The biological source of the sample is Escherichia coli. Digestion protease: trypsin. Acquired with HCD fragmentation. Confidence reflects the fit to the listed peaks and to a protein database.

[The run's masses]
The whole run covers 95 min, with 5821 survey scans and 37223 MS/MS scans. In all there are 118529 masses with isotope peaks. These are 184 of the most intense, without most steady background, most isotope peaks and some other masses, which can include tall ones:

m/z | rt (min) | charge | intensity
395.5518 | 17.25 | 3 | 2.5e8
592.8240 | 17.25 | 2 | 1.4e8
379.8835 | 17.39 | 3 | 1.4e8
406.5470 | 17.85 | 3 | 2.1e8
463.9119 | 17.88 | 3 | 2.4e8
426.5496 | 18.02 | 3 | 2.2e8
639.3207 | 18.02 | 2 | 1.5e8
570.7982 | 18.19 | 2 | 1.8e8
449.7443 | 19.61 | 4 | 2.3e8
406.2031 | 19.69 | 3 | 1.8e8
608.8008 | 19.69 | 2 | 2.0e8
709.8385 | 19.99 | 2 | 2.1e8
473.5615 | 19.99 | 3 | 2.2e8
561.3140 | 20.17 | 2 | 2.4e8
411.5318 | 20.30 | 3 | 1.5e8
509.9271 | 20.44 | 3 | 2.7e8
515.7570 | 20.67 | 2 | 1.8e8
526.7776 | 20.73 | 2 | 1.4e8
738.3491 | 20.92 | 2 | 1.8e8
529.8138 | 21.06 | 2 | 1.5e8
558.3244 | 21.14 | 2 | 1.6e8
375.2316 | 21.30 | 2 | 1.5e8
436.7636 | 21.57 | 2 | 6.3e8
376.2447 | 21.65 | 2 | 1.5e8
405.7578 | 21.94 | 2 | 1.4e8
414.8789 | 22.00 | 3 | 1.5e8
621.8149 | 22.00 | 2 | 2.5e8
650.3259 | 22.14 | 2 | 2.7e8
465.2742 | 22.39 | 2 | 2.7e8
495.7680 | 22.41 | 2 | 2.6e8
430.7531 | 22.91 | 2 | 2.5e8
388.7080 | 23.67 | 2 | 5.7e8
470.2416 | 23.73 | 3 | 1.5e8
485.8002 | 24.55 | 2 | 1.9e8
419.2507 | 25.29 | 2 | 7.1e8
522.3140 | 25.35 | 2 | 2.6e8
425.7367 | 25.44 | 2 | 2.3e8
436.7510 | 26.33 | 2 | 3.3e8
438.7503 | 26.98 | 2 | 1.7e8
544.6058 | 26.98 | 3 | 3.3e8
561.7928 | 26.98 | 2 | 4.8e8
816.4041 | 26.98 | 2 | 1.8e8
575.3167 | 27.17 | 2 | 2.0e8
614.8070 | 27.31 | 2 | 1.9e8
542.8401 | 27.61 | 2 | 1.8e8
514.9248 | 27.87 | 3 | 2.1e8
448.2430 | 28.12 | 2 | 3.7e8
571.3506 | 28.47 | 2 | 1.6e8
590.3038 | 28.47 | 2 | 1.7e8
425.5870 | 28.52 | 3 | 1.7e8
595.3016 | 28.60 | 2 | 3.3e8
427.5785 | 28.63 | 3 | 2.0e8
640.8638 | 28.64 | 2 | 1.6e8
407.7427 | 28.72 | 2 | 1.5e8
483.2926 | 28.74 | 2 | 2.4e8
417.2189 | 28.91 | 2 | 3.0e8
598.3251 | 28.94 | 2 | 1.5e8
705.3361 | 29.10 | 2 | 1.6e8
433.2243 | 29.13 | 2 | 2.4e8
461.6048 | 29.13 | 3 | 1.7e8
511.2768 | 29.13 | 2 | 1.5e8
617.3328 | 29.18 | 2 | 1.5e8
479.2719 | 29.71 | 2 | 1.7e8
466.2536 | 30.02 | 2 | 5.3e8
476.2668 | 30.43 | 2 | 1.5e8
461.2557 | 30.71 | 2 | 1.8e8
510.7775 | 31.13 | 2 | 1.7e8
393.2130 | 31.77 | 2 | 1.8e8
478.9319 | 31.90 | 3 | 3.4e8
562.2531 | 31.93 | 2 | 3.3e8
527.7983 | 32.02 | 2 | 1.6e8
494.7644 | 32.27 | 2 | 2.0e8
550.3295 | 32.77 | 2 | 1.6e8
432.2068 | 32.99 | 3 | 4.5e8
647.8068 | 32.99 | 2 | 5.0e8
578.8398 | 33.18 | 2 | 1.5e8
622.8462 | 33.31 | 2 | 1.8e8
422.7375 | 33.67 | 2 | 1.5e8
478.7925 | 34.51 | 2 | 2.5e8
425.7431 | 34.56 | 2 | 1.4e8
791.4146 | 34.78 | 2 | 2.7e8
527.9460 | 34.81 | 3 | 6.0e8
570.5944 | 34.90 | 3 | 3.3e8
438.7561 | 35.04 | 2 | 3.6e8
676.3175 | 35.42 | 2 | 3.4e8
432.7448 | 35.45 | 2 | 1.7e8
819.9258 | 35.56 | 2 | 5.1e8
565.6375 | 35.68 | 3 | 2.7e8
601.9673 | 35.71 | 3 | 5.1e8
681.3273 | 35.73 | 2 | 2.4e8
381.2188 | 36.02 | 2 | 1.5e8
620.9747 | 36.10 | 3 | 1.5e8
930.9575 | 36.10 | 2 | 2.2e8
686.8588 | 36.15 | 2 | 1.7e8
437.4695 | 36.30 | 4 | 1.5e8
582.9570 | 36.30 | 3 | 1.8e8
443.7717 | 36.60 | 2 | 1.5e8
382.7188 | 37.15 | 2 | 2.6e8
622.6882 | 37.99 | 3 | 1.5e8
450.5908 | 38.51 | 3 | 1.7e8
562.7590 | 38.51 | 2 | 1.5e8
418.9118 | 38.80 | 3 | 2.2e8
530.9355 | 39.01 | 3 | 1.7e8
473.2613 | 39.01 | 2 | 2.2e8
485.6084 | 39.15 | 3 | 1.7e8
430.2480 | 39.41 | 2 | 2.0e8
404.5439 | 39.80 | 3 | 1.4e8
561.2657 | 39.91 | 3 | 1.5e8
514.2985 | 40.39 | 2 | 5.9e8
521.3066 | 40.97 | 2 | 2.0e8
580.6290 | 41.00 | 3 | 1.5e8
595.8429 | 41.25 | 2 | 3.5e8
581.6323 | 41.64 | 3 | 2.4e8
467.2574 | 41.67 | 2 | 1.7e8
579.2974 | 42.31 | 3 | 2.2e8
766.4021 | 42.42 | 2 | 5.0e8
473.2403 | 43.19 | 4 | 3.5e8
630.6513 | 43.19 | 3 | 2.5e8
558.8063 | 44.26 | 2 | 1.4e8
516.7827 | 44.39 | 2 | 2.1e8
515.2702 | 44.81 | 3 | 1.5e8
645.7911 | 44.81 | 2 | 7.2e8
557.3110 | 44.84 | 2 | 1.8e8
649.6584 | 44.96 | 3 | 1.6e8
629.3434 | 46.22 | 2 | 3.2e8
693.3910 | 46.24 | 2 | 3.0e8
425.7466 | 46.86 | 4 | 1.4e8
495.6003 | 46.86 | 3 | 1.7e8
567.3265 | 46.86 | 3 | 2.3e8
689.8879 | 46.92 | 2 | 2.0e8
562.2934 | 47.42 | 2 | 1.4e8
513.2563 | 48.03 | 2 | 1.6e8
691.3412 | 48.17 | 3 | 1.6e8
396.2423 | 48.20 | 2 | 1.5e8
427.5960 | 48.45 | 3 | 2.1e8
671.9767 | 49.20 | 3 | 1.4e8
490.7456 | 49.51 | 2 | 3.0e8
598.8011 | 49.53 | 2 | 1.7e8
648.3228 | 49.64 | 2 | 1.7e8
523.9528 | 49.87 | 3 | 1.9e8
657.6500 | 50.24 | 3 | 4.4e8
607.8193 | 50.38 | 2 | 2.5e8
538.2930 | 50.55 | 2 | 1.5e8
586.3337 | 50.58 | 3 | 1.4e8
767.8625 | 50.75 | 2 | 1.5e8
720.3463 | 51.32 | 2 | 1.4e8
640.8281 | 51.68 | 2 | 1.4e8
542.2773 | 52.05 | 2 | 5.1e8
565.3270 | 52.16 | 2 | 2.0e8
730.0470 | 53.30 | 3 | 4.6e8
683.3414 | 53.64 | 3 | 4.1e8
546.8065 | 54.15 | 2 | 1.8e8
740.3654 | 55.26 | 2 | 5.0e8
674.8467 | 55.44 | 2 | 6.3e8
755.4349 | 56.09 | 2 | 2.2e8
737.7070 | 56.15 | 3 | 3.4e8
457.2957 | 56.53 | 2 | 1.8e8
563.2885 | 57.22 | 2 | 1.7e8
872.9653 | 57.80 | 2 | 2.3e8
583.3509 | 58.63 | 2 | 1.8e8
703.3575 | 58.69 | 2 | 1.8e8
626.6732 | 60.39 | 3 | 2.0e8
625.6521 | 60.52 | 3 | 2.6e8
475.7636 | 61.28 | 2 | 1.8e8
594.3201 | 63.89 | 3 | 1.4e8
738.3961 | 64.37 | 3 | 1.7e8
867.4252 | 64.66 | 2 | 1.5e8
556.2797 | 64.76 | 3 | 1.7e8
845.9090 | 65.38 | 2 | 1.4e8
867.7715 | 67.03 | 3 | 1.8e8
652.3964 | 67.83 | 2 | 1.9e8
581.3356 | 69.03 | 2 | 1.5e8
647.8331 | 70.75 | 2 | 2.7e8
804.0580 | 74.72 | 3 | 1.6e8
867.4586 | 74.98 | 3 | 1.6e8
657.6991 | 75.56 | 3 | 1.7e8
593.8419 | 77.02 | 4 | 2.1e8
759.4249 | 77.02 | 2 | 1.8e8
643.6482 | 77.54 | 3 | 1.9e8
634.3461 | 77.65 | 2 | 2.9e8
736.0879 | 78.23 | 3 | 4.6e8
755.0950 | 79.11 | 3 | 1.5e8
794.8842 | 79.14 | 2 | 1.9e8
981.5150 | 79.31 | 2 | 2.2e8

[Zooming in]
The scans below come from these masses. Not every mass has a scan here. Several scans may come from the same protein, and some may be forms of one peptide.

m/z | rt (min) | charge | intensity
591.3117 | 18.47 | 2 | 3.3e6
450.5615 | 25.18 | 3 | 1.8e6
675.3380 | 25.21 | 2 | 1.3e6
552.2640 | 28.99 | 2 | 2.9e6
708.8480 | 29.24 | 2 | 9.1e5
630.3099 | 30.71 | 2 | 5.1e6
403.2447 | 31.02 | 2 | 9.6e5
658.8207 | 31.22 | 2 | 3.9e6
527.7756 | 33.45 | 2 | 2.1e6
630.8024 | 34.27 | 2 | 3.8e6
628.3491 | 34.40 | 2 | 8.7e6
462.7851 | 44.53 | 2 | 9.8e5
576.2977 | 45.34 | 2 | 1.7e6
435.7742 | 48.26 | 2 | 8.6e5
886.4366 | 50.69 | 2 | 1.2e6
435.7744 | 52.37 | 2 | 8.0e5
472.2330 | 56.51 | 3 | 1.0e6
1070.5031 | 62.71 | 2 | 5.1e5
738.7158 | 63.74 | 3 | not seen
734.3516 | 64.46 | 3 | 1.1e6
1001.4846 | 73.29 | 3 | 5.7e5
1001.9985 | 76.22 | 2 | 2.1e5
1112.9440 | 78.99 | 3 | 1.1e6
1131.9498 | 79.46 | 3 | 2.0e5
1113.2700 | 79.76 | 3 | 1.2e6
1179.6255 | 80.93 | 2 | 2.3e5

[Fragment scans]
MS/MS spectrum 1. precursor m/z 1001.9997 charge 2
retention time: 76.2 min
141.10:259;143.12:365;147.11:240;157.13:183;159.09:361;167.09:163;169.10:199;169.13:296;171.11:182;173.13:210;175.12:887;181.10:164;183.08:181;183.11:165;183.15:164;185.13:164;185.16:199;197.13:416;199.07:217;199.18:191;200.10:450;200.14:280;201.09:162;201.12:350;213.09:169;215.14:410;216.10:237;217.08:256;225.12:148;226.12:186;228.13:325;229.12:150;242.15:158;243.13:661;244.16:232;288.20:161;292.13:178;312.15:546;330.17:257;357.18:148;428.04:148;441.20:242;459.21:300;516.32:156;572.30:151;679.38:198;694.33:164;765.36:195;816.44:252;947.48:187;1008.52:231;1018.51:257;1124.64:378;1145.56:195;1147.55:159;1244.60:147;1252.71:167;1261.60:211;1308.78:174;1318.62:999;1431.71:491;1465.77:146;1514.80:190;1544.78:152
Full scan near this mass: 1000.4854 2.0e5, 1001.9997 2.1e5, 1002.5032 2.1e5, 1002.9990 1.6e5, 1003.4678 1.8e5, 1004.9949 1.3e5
Fragment annotation:
- y1, 175.12
- y4, 516.32
- y5, 679.38
- y6, 816.44
- y7, 947.48
- y8, 1018.51
- y9, 1147.55
- y10, 1261.60
- y11, 1318.62
- y12, 1431.71
- y13, 1544.78
- b2, 217.08
- b3, 330.17
- b4, 459.21
- b5, 572.30
- b2-18, 199.07
- b3-18, 312.15
- b4-18, 441.20
Ranking:
* ESIELLGNEAMHYLIDR: 99%
Protein: site-specific DNA-methyltransferase (adenine-specific) (Z5900, Q8XC72)

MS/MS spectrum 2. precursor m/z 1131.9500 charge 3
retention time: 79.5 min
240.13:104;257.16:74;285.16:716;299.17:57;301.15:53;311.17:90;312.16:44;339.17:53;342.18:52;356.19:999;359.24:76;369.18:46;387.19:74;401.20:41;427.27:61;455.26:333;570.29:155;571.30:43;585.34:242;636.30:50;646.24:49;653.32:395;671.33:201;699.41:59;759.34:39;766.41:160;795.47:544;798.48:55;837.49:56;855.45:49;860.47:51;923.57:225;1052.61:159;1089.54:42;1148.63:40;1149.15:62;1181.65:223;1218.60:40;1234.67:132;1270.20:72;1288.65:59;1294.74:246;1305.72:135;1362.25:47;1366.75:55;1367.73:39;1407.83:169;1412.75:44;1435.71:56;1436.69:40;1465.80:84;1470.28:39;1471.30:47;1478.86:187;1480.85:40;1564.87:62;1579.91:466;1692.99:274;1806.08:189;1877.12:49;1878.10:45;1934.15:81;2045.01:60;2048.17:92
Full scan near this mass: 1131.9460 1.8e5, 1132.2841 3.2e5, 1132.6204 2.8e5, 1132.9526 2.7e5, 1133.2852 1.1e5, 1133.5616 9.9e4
Fragment annotation:
- y3, 359.24
- y5, 585.34
- y7, 795.47
- y8, 923.57
- y9, 1052.61
- y10, 1181.65
- y11, 1294.74
- y12, 1407.83
- y13, 1478.86
- y14, 1579.91
- y15, 1692.99
- y16, 1806.08
- y17, 1877.12
- y18, 1934.15
- y19, 2048.17
- y23(2+), 1234.67
- y24(2+), 1270.20
- y25(2+), 1305.72
- y26(2+), 1362.25
- y28(2+), 1470.28
- b2, 285.16
- b3, 356.19
- b4, 455.26
- b5, 570.29
- b6, 671.33
- b8, 855.45
- b3-17, 339.17
- b6-18, 653.32
- b7-18, 766.41
- a2, 257.16
- a4, 427.27
- internal-QAV, 299.17
- internal-EEK-18, 369.18
- internal-EEK, 387.19
- internal-DTIA, 401.20
Ranking:
* (cam)-VQAVDTIAAGDTFNGALITALLEEKPLPEAIR: 75%
Protein: Ribokinase (rbsK, P0A9J7), if the peptide is right

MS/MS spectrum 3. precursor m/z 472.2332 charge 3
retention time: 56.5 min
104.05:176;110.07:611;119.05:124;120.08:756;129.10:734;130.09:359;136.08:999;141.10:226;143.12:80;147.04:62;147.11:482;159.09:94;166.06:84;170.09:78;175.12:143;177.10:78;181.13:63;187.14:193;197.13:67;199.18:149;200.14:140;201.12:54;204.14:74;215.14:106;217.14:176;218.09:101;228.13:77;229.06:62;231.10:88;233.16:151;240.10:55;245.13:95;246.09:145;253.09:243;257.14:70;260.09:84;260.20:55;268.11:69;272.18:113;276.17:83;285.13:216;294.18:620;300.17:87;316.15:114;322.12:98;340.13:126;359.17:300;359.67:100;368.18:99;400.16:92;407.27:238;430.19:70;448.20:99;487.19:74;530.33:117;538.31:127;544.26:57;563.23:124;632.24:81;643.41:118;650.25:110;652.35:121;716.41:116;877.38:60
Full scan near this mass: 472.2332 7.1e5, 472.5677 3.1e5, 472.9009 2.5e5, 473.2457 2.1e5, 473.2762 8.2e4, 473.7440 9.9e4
Fragment annotation:
- y1, 147.11
- y2, 294.18
- y3, 407.27
- y3(2+), 204.14
- y4, 538.31
- y5, 652.35
- b3, 448.20
- b4, 563.23
- b5, 650.25
- b7, 877.38
- y1-18, 129.10
- y1-17, 130.09
- y2-18, 276.17
- y9-17(2+), 544.26
- b3-18, 430.19
- b5-18, 632.24
- internal-LN-28, 200.14
- internal-SL, 201.12
- internal-ML-28, 217.14
- internal-NM-28, 218.09
- internal-LN, 228.13
- internal-ML, 245.13
- internal-NM, 246.09
- internal-HD, 253.09
- internal-FH-28, 257.14
- internal-FH, 285.13
- internal-HDS-18, 322.12
- internal-HDS, 340.13
- internal-LNM, 359.17
- internal-FHD, 400.16
- internal-FHDS, 487.19
- imm M, 104.05
- imm H, 110.07
- imm F, 120.08
- imm Y, 136.08
Ranking:
* YFHDSLNMLFK: 99%
Protein: site-specific DNA-methyltransferase (adenine-specific) (Z5900, Q8XC72)

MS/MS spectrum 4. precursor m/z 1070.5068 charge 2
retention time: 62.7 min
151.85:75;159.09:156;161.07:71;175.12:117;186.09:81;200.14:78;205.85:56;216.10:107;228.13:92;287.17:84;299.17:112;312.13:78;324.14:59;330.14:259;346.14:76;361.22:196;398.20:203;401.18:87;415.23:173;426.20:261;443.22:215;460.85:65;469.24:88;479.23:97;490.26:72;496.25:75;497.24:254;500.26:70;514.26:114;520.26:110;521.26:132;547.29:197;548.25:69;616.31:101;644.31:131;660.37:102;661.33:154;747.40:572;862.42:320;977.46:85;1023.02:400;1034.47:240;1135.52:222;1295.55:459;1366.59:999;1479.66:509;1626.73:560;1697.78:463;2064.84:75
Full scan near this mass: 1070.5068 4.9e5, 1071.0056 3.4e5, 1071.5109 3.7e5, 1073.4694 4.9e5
Fragment annotation:
- y1, 175.12
- y3, 361.22
- y4, 490.26
- y5, 547.29
- y6, 660.37
- y7, 747.40
- y8, 862.42
- y9, 977.46
- y10, 1034.47
- y11, 1135.52
- y12, 1295.55
- y13, 1366.59
- y14, 1479.66
- y15, 1626.73
- y16, 1697.78
- b3, 216.10
- b4, 330.14
- b5, 443.22
- b6, 514.26
- b7, 661.33
- b4-18, 312.13
- b5-17, 426.20
- b6-18, 496.25
- b6-17, 497.24
- b7-17, 644.31
- internal-AN, 186.09
- internal-NI-28, 200.14
- internal-NI, 228.13
- internal-ANI, 299.17
Ranking:
* SGANIAFIAC(cam)TGDDSIGESVR: 99%
Protein: Ribokinase (rbsK, P0A9J7)

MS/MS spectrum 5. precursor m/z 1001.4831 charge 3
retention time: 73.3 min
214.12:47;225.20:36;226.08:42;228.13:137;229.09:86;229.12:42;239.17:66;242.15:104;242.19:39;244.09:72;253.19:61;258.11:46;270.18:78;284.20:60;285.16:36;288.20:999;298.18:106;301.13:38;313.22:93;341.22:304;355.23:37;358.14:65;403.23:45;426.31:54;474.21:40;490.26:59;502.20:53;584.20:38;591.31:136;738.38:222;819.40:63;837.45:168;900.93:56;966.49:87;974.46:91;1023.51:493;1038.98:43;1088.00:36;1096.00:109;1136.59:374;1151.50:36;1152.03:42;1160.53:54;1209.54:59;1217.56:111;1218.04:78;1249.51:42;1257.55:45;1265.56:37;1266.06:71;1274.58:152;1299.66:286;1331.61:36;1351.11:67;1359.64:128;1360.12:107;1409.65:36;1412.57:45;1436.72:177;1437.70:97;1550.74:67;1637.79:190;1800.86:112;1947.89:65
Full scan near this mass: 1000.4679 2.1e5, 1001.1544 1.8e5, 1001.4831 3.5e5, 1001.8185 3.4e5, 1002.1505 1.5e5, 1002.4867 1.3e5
Fragment annotation:
- y2, 288.20
- y3, 403.23
- y4, 490.26
- y5, 591.31
- y6, 738.38
- y7, 837.45
- y8, 966.49
- y9, 1023.51
- y10, 1136.59
- y11, 1299.66
- y12, 1436.72
- y13, 1550.74
- y14, 1637.79
- y14(2+), 819.40
- y15, 1800.86
- y15(2+), 900.93
- y16(2+), 974.46
- y17(2+), 1038.98
- y18(2+), 1096.00
- y19(2+), 1160.53
- y20(2+), 1217.56
- y21(2+), 1274.58
- y23(2+), 1359.64
- b3, 284.20
- b4, 341.22
- y19-17(2+), 1152.03
- y21-18(2+), 1265.56
- y21-17(2+), 1266.06
- y23-17(2+), 1351.11
- a4, 313.22
- internal-NE-18, 226.08
- internal-IN, 228.13
- internal-NN, 229.09
- internal-EV, 229.12
- internal-NE, 244.09
- internal-LVG, 270.18
- internal-GIN, 285.16
- internal-HY, 301.13
- internal-NNE, 358.14
- internal-YSNH, 502.20
Ranking:
* ALVGINNENEFYSNHYLGEVFTSDIR with an M+1 precursor: 95%
Protein: site-specific DNA-methyltransferase (adenine-specific) (Z5900, Q8XC72)

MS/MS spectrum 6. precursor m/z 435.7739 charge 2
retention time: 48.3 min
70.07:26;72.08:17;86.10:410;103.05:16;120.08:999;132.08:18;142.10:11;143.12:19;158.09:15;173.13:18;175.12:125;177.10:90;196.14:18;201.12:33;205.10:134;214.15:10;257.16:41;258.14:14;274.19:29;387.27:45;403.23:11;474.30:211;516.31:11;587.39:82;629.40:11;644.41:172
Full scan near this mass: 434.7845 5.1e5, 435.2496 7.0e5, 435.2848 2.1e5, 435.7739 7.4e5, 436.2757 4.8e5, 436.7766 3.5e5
Fragment annotation:
- y1, 175.12
- y3, 403.23
- y4, 516.31
- y5, 629.40
- y1-17, 158.09
- a2, 214.15
- imm L/I, 86.10
Ranking:
* QLLLLDR: 99%
Protein: site-specific DNA-methyltransferase (adenine-specific) (Z5900, Q8XC72)

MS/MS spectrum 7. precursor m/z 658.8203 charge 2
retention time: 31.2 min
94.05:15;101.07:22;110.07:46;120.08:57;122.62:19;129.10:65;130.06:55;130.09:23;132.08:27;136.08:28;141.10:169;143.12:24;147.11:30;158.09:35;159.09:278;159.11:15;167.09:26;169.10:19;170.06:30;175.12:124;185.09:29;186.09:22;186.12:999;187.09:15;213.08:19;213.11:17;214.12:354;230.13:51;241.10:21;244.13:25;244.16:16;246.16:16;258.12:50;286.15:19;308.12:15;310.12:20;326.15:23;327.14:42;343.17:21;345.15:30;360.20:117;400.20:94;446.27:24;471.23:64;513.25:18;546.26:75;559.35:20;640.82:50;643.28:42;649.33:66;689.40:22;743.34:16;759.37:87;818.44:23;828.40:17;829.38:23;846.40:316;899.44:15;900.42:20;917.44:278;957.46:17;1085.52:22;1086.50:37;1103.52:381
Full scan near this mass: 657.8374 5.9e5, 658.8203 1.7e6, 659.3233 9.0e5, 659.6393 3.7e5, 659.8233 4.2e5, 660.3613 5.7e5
Fragment annotation:
- y1, 175.12
- y3, 360.20
- y5, 546.26
- y7, 759.37
- y8, 846.40
- y9, 917.44
- y10, 1103.52
- b2, 214.12
- b3, 400.20
- b4, 471.23
- b8, 828.40
- y1-17, 158.09
- y2-17, 286.15
- y3-17, 343.17
- y6-17, 643.28
- y8-17, 829.38
- y9-17, 900.42
- y10-17, 1086.50
- a2, 186.12
- internal-WA-28, 230.13
- internal-WA, 258.12
- internal-WAS-18, 327.14
- internal-WAS, 345.15
- imm Q, 101.07
- imm W, 159.09
Ranking:
* (cam)-GVWASVNGEGQR: 70%
Protein: Ribokinase (rbsK, P0A9J7), if the peptide is right

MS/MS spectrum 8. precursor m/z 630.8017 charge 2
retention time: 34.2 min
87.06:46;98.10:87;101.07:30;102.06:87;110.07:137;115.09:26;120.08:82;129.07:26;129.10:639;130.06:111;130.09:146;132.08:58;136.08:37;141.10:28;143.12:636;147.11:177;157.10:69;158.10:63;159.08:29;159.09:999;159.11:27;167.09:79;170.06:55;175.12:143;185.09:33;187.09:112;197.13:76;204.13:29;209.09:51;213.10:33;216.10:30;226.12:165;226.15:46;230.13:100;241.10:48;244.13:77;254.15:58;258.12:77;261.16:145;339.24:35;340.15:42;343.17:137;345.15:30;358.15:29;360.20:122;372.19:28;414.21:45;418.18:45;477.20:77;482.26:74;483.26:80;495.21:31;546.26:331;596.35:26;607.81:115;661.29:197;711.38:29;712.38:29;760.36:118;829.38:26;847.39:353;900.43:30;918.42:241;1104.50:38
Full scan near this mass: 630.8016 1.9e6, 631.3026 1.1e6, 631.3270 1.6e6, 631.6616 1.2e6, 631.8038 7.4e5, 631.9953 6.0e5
Fragment annotation:
- y1, 175.12
- y3, 360.20
- y5, 546.26
- y6, 661.29
- y7, 760.36
- y8, 847.39
- y9, 918.42
- y10, 1104.50
- b2, 157.10
- b3, 343.17
- b4, 414.21
- y8-18, 829.38
- a2, 129.10
- internal-WA-28, 230.13
- internal-WA, 258.12
- internal-WAS, 345.15
- imm Q, 101.07
- imm E, 102.06
- imm W, 159.09
Ranking:
* GVWASVN(deam)GEGQR: 99%
Protein: Ribokinase (rbsK, P0A9J7)

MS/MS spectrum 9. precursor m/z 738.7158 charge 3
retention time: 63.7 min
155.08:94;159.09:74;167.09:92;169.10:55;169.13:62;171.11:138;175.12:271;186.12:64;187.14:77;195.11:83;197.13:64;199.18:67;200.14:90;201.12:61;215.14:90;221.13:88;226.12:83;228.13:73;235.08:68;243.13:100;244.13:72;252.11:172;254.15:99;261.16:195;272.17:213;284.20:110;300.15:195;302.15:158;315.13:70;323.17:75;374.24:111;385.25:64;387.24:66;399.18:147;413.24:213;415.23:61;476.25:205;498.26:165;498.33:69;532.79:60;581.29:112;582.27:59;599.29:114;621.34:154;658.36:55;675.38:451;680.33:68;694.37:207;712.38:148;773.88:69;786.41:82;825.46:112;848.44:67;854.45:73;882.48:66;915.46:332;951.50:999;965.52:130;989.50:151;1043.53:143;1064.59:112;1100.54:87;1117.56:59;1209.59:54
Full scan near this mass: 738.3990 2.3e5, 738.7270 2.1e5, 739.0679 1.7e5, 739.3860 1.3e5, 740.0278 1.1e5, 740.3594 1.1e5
Fragment annotation:
- y1, 175.12
- y5, 621.34
- y12(2+), 773.88
- y15(2+), 915.46
- y18(2+), 1043.53
- b2, 186.12
- b9, 951.50
- b9(2+), 476.25
- b2-17, 169.10
- internal-IDA, 300.15
- imm W, 159.09
Ranking:
* KGAQPSVPWREEIDAFLDR: 90%
Protein: Ribokinase (rbsK, P0A9J7)
Another precursor seems to contribute: NHFVTILGTIQGEQPGFINK [z=3] - b2 252.11, y2 261.16, y3 374.24, b3 399.18, b5 599.29, y6 675.38, b6 712.38, b7 825.46, b8 882.48, y9 989.50, y10 1117.56

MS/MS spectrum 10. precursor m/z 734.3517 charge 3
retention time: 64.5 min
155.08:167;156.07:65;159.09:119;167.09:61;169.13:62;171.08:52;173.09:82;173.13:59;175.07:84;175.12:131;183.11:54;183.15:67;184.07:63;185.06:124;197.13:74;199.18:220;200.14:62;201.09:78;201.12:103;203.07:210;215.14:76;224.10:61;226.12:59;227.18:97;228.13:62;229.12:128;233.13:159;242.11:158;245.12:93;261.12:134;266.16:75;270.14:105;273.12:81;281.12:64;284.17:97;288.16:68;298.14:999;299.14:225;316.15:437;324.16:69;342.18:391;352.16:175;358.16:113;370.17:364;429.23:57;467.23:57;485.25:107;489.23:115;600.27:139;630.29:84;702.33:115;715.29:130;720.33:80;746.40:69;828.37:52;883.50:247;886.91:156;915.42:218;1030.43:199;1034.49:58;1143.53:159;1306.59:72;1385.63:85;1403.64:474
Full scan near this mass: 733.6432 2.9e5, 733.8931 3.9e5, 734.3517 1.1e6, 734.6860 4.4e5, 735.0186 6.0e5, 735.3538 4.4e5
Fragment annotation:
- y2, 284.17
- y4, 485.25
- y5, 600.27
- y8, 915.42
- y10, 1143.53
- y11, 1306.59
- y12, 1403.64
- y12(2+), 702.33
- y17(2+), 886.91
- b2, 203.07
- b3, 316.15
- b4, 429.23
- y2-18, 266.16
- y12-18, 1385.63
- b2-18, 185.06
- b3-18, 298.14
- a2, 175.07
- a3, 288.16
- internal-PG, 155.08
- internal-SL-28, 173.13
- internal-SL-18, 183.11
- internal-LL-28, 199.18
- internal-SL, 201.12
- internal-PGS-18, 224.10
- internal-GAP, 226.12
- internal-LL, 227.18
- internal-LD, 229.12
- internal-PY-28, 233.13
- internal-PGS, 242.11
- internal-PY, 261.12
- internal-GSGA, 273.12
- internal-PGSGA, 370.17
- internal-PGSGAP, 467.23
- internal-PYLD, 489.23
Ranking:
* DSLLPGSGAPYLDSLDDNSHK: 99%
Protein: site-specific DNA-methyltransferase (adenine-specific) (Z5900, Q8XC72)

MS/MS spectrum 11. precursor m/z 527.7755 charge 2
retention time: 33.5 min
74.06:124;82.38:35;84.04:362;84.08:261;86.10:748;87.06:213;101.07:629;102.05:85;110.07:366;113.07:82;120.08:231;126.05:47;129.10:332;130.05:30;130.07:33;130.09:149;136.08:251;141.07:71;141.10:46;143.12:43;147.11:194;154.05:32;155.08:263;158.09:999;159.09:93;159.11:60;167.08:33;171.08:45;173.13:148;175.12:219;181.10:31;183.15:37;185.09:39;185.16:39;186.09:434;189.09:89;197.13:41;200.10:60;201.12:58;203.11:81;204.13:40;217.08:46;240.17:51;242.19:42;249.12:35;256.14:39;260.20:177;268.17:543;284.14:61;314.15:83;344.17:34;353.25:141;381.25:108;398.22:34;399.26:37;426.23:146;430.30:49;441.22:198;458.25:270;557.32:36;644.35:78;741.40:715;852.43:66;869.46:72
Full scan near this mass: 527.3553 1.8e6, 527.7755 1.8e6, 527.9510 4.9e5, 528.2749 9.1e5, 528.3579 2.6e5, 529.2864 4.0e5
Fragment annotation:
- y1, 175.12
- y3, 458.25
- y4, 557.32
- y5, 644.35
- y6, 741.40
- y7, 869.46
- b2, 186.09
- b3, 314.15
- y2-17, 344.17
- y3-17, 441.22
- y7-17, 852.43
- y7-18(2+), 426.23
- a1, 87.06
- a2, 158.09
- imm Q-17, 84.04
- imm Q, 101.07
- imm W, 159.09
Ranking:
* (cam)-GAQPSVPWR: 65%
Protein: Ribokinase (rbsK, P0A9J7), if the peptide is right

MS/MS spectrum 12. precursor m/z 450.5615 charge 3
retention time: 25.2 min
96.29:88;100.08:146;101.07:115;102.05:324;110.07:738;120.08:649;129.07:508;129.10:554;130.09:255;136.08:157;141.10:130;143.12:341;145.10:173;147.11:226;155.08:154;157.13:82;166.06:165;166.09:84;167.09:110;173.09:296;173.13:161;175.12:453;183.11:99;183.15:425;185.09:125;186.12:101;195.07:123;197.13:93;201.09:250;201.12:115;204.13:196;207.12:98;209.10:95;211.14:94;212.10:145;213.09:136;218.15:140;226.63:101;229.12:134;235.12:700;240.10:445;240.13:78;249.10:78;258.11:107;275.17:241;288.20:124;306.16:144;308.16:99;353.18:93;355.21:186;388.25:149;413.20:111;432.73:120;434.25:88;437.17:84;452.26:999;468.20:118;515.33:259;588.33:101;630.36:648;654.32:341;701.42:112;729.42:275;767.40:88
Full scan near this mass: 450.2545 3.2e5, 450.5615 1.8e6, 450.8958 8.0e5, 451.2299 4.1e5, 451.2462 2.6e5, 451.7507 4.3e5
Fragment annotation:
- y1, 147.11
- y2, 218.15
- y3, 355.21
- y4, 452.26
- y4(2+), 226.63
- y6, 654.32
- y7, 767.40
- y8(2+), 432.73
- b2, 258.11
- y1-18, 129.10
- y1-17, 130.09
- y2-17, 201.12
- b2-18, 240.10
- b3-18, 353.18
- b4-18, 468.20
- a1, 102.05
- internal-PHA, 306.16
- internal-DPIS, 413.20
- internal-SDPH, 437.17
- imm Q, 101.07
- imm H, 110.07
Ranking:
* EQIDPISDPHAK: 99%
Protein: site-specific DNA-methyltransferase (adenine-specific) (Z5900, Q8XC72)

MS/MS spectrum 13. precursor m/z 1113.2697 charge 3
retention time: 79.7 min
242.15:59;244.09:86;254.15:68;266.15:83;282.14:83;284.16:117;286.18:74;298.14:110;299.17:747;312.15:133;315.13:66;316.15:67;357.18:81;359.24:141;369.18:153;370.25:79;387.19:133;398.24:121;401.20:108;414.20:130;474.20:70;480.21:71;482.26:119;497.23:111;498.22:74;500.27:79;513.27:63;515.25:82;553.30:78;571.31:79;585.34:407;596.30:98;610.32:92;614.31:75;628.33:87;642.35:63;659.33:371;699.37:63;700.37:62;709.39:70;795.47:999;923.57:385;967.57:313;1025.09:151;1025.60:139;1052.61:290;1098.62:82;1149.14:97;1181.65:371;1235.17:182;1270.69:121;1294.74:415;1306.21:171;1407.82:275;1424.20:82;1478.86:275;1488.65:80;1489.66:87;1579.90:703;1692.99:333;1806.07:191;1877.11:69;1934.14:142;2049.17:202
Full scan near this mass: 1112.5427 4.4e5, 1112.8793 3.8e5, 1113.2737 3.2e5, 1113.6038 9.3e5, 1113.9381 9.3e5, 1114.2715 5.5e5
Fragment annotation:
- y3, 359.24
- y5, 585.34
- y7, 795.47
- y8, 923.57
- y9, 1052.61
- y10, 1181.65
- y11, 1294.74
- y12, 1407.82
- y13, 1478.86
- y14, 1579.90
- y15, 1692.99
- y16, 1806.07
- y17, 1877.11
- y18, 1934.14
- y18(2+), 967.57
- y19, 2049.17
- y19(2+), 1025.09
- y20(2+), 1098.62
- y21(2+), 1149.14
- y23(2+), 1235.17
- y24(2+), 1270.69
- y25(2+), 1306.21
- b3, 299.17
- b4, 398.24
- b5, 513.27
- b6, 614.31
- b3-17, 282.14
- b6-18, 596.30
- b7-18, 709.39
- a4, 370.25
- internal-GAL, 242.15
- internal-AGD, 244.09
- internal-TIA, 286.18
- internal-PEA, 298.14
- internal-AAGD, 315.13
- internal-VDT, 316.15
- internal-N(deam)GAL, 357.18
- internal-EEK-18, 369.18
- internal-EEK, 387.19
- internal-DTIA, 401.20
- internal-QAVD, 414.20
- internal-LEEK, 500.27
Ranking:
* VQAVDTIAAGDTFN(deam)GALITALLEEKPLPEAIR: 99%
Protein: Ribokinase (rbsK, P0A9J7)

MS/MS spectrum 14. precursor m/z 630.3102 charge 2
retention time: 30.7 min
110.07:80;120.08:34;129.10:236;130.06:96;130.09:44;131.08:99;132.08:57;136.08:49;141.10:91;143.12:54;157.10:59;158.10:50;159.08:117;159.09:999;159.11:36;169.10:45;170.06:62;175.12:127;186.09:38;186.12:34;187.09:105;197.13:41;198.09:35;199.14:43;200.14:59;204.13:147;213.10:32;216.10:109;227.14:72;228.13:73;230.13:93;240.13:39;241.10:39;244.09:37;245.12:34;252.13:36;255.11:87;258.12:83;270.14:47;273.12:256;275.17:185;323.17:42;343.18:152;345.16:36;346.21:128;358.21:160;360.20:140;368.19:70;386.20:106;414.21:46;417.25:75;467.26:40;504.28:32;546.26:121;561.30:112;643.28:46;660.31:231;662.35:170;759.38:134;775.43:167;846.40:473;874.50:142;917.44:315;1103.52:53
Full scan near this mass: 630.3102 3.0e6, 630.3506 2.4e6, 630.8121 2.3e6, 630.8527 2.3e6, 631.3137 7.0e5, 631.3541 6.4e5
Relative to scan 8, this peptide measures about 0.98 Da lighter. Recurring here: scan 8's b2, b3, b4, y1, y3 and y5. Moved by the same mass: scan 8's y6 to 660.31, y7 to 759.38, y8 to 846.40, y9 to 917.44, y10 to 1103.52.
Fragment annotation:
- y1, 175.12
- y3, 360.20
- y5, 546.26
- y6, 660.31
- y7, 759.38
- y8, 846.40
- y9, 917.44
- y10, 1103.52
- b2, 157.10
- b3, 343.18
- b4, 414.21
- y6-17, 643.28
- a2, 129.10
- internal-AS-28, 131.08
- internal-AS, 159.08
- internal-GQ, 186.09
- internal-WA-28, 230.13
- internal-GEG, 244.09
- internal-WA, 258.12
- internal-WAS, 345.16
- imm W, 159.09
Ranking:
* GVWASVNGEGQR: 99%
Protein: Ribokinase (rbsK, P0A9J7)

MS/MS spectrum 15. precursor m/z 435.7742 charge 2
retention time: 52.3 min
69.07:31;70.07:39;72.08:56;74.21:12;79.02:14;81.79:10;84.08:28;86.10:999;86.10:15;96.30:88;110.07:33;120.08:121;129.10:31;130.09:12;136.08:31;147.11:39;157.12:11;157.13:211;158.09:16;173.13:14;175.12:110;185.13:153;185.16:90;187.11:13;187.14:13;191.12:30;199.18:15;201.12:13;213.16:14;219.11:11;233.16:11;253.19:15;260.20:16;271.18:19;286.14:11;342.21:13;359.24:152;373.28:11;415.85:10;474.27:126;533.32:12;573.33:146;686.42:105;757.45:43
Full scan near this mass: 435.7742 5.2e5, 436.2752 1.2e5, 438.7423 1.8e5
Fragment annotation:
- y1, 175.12
- y3, 359.24
- y4, 474.27
- y5, 573.33
- y6, 686.42
- y7, 757.45
- b2, 185.13
- y1-17, 158.09
- y2-17, 271.18
- y3-17, 342.21
- a2, 157.13
- internal-IV-28, 185.16
- internal-IV, 213.16
- internal-VDA, 286.14
- imm V, 72.08
- imm L/I, 86.10
Ranking:
* LAIVDALR: 70%
* IAIVDAIR: 25%
Protein: site-specific DNA-methyltransferase (adenine-specific) (Z5900, Q8XC72)

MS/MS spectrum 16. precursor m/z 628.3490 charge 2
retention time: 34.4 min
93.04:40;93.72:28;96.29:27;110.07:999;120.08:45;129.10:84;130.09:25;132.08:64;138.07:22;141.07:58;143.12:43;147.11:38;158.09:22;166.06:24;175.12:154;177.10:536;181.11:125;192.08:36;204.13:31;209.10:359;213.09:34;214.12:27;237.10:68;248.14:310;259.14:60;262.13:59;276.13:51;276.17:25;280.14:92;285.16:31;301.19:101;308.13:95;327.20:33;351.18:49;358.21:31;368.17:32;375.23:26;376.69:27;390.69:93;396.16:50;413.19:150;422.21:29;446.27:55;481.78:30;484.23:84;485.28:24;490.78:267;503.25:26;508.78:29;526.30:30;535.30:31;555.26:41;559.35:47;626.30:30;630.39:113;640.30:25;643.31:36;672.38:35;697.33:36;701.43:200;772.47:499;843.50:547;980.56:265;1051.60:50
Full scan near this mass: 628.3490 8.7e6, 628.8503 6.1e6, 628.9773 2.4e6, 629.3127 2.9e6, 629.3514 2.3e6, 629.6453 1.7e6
Fragment annotation:
- y1, 175.12
- y2, 276.17
- y3, 375.23
- y4, 446.27
- y5, 559.35
- y6, 630.39
- y7, 701.43
- y8, 772.47
- y9, 843.50
- y10, 980.56
- y10(2+), 490.78
- y11, 1051.60
- y11(2+), 526.30
- b2, 276.13
- b3, 413.19
- b4, 484.23
- b5, 555.26
- b6, 626.30
- b7, 697.33
- y1-17, 158.09
- y2-17, 259.14
- y3-17, 358.21
- y10-18(2+), 481.78
- a1, 177.10
- a2, 248.14
- internal-AH-28, 181.11
- internal-AH, 209.10
- internal-AAA, 214.12
- internal-AHA, 280.14
- internal-AAAA, 285.16
- internal-AAAI, 327.20
- internal-AHAA, 351.18
- imm H, 110.07
- imm F, 120.08
Ranking:
* (cam)-FAHAAAAIAVTR: 85%
Protein: Ribokinase (rbsK, P0A9J7)

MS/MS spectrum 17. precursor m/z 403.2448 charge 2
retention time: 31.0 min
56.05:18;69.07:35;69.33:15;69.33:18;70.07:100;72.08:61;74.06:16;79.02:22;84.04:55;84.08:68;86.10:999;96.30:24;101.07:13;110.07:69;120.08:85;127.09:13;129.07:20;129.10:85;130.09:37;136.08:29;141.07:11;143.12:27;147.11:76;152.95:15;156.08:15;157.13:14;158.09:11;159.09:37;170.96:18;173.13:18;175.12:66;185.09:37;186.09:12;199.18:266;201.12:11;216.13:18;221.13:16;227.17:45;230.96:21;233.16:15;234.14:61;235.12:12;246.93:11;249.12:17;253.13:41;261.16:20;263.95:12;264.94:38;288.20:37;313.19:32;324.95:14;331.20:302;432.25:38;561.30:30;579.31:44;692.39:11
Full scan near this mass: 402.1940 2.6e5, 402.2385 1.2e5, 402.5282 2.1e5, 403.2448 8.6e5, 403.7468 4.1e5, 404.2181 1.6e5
Fragment annotation:
- y1, 147.11
- y2, 234.14
- y3, 331.20
- y4, 432.25
- y5, 579.31
- y6, 692.39
- b2, 227.17
- y1-18, 129.10
- y1-17, 130.09
- y2-18, 216.13
- y3-18, 313.19
- y5-18, 561.30
- a2, 199.18
- internal-PS, 185.09
- internal-FT-28, 221.13
- internal-IF-28, 233.16
- internal-FT, 249.12
- internal-IF, 261.16
- imm P, 70.07
- imm T, 74.06
- imm K-17, 84.08
- imm L/I, 86.10
- imm F, 120.08
Ranking:
* IIFTPSK: 99%
Protein: site-specific DNA-methyltransferase (adenine-specific) (Z5900, Q8XC72)

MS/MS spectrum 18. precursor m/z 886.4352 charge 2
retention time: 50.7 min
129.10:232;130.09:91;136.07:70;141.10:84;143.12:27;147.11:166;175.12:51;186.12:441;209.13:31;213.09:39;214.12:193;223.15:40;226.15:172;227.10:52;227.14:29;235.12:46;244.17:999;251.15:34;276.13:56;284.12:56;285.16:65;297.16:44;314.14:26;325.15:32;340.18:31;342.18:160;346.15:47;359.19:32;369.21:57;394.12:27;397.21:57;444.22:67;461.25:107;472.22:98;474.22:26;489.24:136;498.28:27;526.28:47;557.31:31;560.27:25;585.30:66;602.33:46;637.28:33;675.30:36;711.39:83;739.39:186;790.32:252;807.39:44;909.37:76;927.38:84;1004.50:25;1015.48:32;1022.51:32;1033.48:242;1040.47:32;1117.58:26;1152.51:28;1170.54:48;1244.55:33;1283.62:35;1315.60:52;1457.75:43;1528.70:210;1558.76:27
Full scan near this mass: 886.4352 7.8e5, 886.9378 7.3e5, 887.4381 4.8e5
Fragment annotation:
- y1, 147.11
- y2, 244.17
- y3, 359.19
- y4, 474.22
- y5, 637.28
- y7, 807.39
- y9, 1033.48
- y10, 1170.54
- y11, 1283.62
- y14, 1558.76
- b2, 214.12
- b3, 285.16
- b4, 342.18
- b5, 489.24
- b6, 602.33
- b7, 739.39
- b10, 1022.51
- b14, 1528.70
- y1-18, 129.10
- y1-17, 130.09
- y2-18, 226.15
- y2-17, 227.14
- y9-18, 1015.48
- b10-18, 1004.50
- b11-18, 1117.58
- a2, 186.12
- a5, 461.25
- a7, 711.39
- internal-DP, 213.09
- internal-LH-28, 223.15
- internal-PE, 227.10
- internal-HP, 235.12
- internal-LH, 251.15
- internal-AGF, 276.13
- internal-PEG, 284.12
- internal-YDD, 394.12
- internal-PEGI, 397.21
- internal-PEGIY, 560.27
- internal-PEGIYD, 675.30
- imm Y, 136.07
Ranking:
* (cam)-GVAGFLHPEGIYDDPK: 70%
Protein: site-specific DNA-methyltransferase (adenine-specific) (Z5900, Q8XC72), if the peptide is right

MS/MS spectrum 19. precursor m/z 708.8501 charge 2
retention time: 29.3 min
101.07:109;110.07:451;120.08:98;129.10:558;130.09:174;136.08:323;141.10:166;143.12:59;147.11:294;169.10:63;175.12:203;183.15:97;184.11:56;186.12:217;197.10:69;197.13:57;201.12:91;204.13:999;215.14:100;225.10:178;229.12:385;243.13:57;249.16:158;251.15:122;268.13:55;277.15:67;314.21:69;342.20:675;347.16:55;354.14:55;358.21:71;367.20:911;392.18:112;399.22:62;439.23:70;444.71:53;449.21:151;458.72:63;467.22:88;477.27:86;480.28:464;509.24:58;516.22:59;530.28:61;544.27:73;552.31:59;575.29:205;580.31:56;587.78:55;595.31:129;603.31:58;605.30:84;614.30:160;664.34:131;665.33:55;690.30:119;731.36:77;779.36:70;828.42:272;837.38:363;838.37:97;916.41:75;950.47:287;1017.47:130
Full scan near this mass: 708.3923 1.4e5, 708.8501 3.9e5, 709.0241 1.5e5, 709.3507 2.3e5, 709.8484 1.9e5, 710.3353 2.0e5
Fragment annotation:
- y1, 175.12
- y5, 575.29
- y7, 837.38
- y8, 950.47
- y9(2+), 544.27
- y10(2+), 587.78
- b2, 243.13
- b4, 467.22
- b5, 580.31
- a2, 215.14
- a4, 439.23
- a5, 552.31
- imm H, 110.07
- imm F, 120.08
Ranking:
* LESHLFDANNTR: 99%
Protein: site-specific DNA-methyltransferase (adenine-specific) (Z5900, Q8XC72)

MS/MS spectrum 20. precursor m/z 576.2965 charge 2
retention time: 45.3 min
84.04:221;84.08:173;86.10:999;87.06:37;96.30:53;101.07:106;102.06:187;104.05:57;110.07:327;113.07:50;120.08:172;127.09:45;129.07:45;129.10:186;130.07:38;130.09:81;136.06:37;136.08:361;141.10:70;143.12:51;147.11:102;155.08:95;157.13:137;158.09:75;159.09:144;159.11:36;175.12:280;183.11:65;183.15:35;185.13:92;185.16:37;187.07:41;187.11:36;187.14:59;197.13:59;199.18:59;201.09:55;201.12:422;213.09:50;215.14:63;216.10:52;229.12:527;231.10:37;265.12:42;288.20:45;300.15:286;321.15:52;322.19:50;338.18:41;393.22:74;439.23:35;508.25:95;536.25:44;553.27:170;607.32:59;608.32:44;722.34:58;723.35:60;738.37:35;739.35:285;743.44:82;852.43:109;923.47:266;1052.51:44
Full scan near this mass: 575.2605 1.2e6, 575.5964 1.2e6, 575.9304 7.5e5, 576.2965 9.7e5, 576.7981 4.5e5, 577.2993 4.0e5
Fragment annotation:
- y1, 175.12
- y2, 338.18
- y3, 439.23
- y4, 553.27
- y5, 739.35
- y6, 852.43
- y7, 923.47
- y8, 1052.51
- b2, 229.12
- b3, 300.15
- y1-17, 158.09
- y2-17, 321.15
- y4-17, 536.25
- a2, 201.12
- internal-AL-28, 157.13
- internal-AL, 185.13
- internal-EA, 201.09
- internal-NT, 216.10
- internal-TY, 265.12
- imm E-18, 84.04
- imm L/I, 86.10
- imm N, 87.06
- imm E, 102.06
- imm Y, 136.08
- imm W, 159.09
Ranking:
* VEALWNTYR: 99%
Protein: site-specific DNA-methyltransferase (adenine-specific) (Z5900, Q8XC72)

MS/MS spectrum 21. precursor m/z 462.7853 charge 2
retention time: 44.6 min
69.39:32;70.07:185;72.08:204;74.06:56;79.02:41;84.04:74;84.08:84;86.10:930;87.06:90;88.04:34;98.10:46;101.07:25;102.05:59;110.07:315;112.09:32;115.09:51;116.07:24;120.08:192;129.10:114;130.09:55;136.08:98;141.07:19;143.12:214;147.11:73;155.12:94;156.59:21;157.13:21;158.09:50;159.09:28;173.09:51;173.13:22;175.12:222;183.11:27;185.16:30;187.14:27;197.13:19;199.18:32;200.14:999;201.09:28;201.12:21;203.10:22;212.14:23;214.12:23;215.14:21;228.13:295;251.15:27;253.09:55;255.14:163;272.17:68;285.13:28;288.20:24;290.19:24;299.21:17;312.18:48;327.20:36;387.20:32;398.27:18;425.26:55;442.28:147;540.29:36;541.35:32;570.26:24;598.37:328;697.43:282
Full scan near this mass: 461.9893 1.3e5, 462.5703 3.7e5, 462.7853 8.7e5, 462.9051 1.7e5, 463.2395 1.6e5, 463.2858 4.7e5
Fragment annotation:
- y1, 175.12
- y2, 272.17
- y4, 442.28
- y6, 598.37
- y7, 697.43
- b2, 228.13
- b3, 327.20
- y1-17, 158.09
- y2-17, 255.14
- a1, 87.06
- a2, 200.14
- a3, 299.21
- internal-GVG, 214.12
- imm P, 70.07
- imm V, 72.08
- imm L/I, 86.10
- imm R-17, 112.09
Ranking:
* (cam)-GLVGVGLPR: 70%
Protein: site-specific DNA-methyltransferase (adenine-specific) (Z5900, Q8XC72), if the peptide is right

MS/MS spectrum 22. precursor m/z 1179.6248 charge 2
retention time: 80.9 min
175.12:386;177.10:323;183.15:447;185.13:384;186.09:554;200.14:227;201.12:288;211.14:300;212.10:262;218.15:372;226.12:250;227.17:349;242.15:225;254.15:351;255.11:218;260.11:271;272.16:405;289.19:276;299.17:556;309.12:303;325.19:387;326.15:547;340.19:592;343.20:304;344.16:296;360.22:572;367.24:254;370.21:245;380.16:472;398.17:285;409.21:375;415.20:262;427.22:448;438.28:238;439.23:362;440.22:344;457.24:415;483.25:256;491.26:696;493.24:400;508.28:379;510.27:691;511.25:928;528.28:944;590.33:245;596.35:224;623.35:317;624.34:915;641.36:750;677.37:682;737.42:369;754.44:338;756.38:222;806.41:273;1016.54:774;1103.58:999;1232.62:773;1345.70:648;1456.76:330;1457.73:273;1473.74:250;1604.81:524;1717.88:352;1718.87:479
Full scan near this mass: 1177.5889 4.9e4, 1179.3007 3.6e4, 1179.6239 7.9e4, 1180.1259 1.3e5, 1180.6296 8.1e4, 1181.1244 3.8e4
Fragment annotation:
- y2, 218.15
- y3, 289.19
- y4, 360.22
- y5, 491.26
- y6, 590.33
- y7, 677.37
- y8, 806.41
- y10, 1016.54
- y11, 1103.58
- y12, 1232.62
- y13, 1345.70
- y15, 1604.81
- y16, 1717.88
- b2, 185.13
- b3, 299.17
- b4, 370.21
- b5, 457.24
- b6, 528.28
- b7, 641.36
- b8, 754.44
- y2-18, 200.14
- y2-17, 201.12
- y3-17, 272.16
- y4-17, 343.20
- b5-18, 439.23
- b5-17, 440.22
- b6-18, 510.27
- b6-17, 511.25
- b7-18, 623.35
- b7-17, 624.34
- b8-17, 737.42
- internal-PL-28, 183.15
- internal-AN, 186.09
- internal-PL, 211.14
- internal-LL, 227.17
- internal-QL, 242.15
- internal-MQ, 260.11
- internal-PLE, 340.19
- internal-ANAS, 344.16
- internal-LESP, 427.22
- y16+i, 1718.87
Ranking:
* IANASALLMQLESPLESVMAAAK: 99%
Protein: Ribokinase (rbsK, P0A9J7)

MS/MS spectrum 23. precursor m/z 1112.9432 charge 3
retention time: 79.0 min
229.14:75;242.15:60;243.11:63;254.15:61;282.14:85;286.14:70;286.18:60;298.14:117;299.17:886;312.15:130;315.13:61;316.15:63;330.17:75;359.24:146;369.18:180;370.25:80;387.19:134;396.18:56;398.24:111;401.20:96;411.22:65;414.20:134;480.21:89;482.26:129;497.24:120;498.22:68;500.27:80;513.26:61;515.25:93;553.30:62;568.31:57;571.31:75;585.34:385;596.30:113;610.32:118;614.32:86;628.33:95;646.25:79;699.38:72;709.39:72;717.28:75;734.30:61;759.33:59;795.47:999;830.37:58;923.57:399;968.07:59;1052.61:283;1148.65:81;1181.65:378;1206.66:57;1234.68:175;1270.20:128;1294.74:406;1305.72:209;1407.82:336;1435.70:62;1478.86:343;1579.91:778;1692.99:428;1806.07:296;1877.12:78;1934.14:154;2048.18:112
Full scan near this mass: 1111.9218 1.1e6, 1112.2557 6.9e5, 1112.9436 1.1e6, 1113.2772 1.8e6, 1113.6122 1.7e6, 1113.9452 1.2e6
Compared with scan 13, the neutral mass is about 0.98 Da lighter. Shared peaks include that scan's y11, y12, y13, y14, y15, y16, y17 and y18. Moved by the same mass, divided by the ion's charge: scan 13's y19 to 2048.18, y21(2+) to 1148.65, y23(2+) to 1234.68, y24(2+) to 1270.20, y25(2+) to 1305.72.
Fragment annotation:
- y3, 359.24
- y5, 585.34
- y7, 795.47
- y8, 923.57
- y9, 1052.61
- y10, 1181.65
- y11, 1294.74
- y12, 1407.82
- y13, 1478.86
- y14, 1579.91
- y15, 1692.99
- y16, 1806.07
- y17, 1877.12
- y18, 1934.14
- y19, 2048.18
- y21(2+), 1148.65
- y23(2+), 1234.68
- y24(2+), 1270.20
- y25(2+), 1305.72
- b3, 299.17
- b4, 398.24
- b5, 513.26
- b6, 614.32
- y5-17, 568.31
- b3-17, 282.14
- b6-18, 596.30
- b7-18, 709.39
- a4, 370.25
- internal-GAL, 242.15
- internal-NGA, 243.11
- internal-AVD, 286.14
- internal-TIA, 286.18
- internal-PEA, 298.14
- internal-DTI-18, 312.15
- internal-AAGD, 315.13
- internal-VDT, 316.15
- internal-DTI, 330.17
- internal-EEK-18, 369.18
- internal-EEK, 387.19
- internal-DTIA, 401.20
- internal-LPEA, 411.22
- internal-QAVD, 414.20
- internal-LEEK, 500.27
Ranking:
* VQAVDTIAAGDTFNGALITALLEEKPLPEAIR: 99%
Protein: Ribokinase (rbsK, P0A9J7)

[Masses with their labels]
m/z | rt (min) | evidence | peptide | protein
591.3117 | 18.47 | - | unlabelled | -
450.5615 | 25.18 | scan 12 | EQIDPISDPHAK | site-specific DNA-methyltransferase (adenine-specific) (Q8XC72)
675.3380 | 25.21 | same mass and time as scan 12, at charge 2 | EQIDPISDPHAK | site-specific DNA-methyltransferase (adenine-specific) (Q8XC72)
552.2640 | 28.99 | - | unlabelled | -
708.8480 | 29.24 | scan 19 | LESHLFDANNTR | site-specific DNA-methyltransferase (adenine-specific) (Q8XC72)
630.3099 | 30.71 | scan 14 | GVWASVNGEGQR | rbsK
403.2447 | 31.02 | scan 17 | IIFTPSK | site-specific DNA-methyltransferase (adenine-specific) (Q8XC72)
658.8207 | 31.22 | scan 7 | (cam)-GVWASVNGEGQR (uncertain) | rbsK, if the peptide is right
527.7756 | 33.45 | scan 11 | (cam)-GAQPSVPWR (uncertain) | rbsK, if the peptide is right
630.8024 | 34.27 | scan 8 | GVWASVN(deam)GEGQR | rbsK
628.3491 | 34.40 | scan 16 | (cam)-FAHAAAAIAVTR | rbsK
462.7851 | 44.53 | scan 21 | (cam)-GLVGVGLPR (uncertain) | site-specific DNA-methyltransferase (adenine-specific) (Q8XC72), if the peptide is right
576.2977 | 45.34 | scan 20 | VEALWNTYR | site-specific DNA-methyltransferase (adenine-specific) (Q8XC72)
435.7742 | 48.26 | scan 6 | QLLLLDR | site-specific DNA-methyltransferase (adenine-specific) (Q8XC72)
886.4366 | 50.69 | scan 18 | (cam)-GVAGFLHPEGIYDDPK (uncertain) | site-specific DNA-methyltransferase (adenine-specific) (Q8XC72), if the peptide is right
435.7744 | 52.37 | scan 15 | LAIVDALR (I or L uncertain) | site-specific DNA-methyltransferase (adenine-specific) (Q8XC72)
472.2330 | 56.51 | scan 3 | YFHDSLNMLFK | site-specific DNA-methyltransferase (adenine-specific) (Q8XC72)
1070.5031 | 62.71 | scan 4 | SGANIAFIAC(cam)TGDDSIGESVR | rbsK
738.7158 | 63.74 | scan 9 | KGAQPSVPWREEIDAFLDR | rbsK
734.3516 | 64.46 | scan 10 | DSLLPGSGAPYLDSLDDNSHK | site-specific DNA-methyltransferase (adenine-specific) (Q8XC72)
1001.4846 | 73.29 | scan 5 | ALVGINNENEFYSNHYLGEVFTSDIR with an M+1 precursor | site-specific DNA-methyltransferase (adenine-specific) (Q8XC72)
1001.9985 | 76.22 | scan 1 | ESIELLGNEAMHYLIDR | site-specific DNA-methyltransferase (adenine-specific) (Q8XC72)
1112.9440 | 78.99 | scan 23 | VQAVDTIAAGDTFNGALITALLEEKPLPEAIR | rbsK
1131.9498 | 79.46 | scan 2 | (cam)-VQAVDTIAAGDTFNGALITALLEEKPLPEAIR (uncertain) | rbsK, if the peptide is right
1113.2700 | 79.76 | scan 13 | VQAVDTIAAGDTFN(deam)GALITALLEEKPLPEAIR | rbsK
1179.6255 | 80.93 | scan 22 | IANASALLMQLESPLESVMAAAK | rbsK

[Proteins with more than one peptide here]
- Scans 1, 3, 5, 6, 10, 12, 15, 17, 19 and 20: 10 peptides of site-specific DNA-methyltransferase (adenine-specific) (Z5900, Q8XC72). These scans cover residues 2-27, 208-214, 249-269, 284-300, 376-386, 420-431, 579-590, 792-800, 936-943 and 1539-1545 of its 1644 residues. Scans 18 and 21 may belong here too.
- Scans 4, 8, 9, 13, 14, 16, 22 and 23: 6 peptides of Ribokinase (rbsK, P0A9J7). These scans cover residues 54-74, 132-154, 228-239 and 245-307 of its 309 residues. Scans 2, 7 and 11 may belong here too.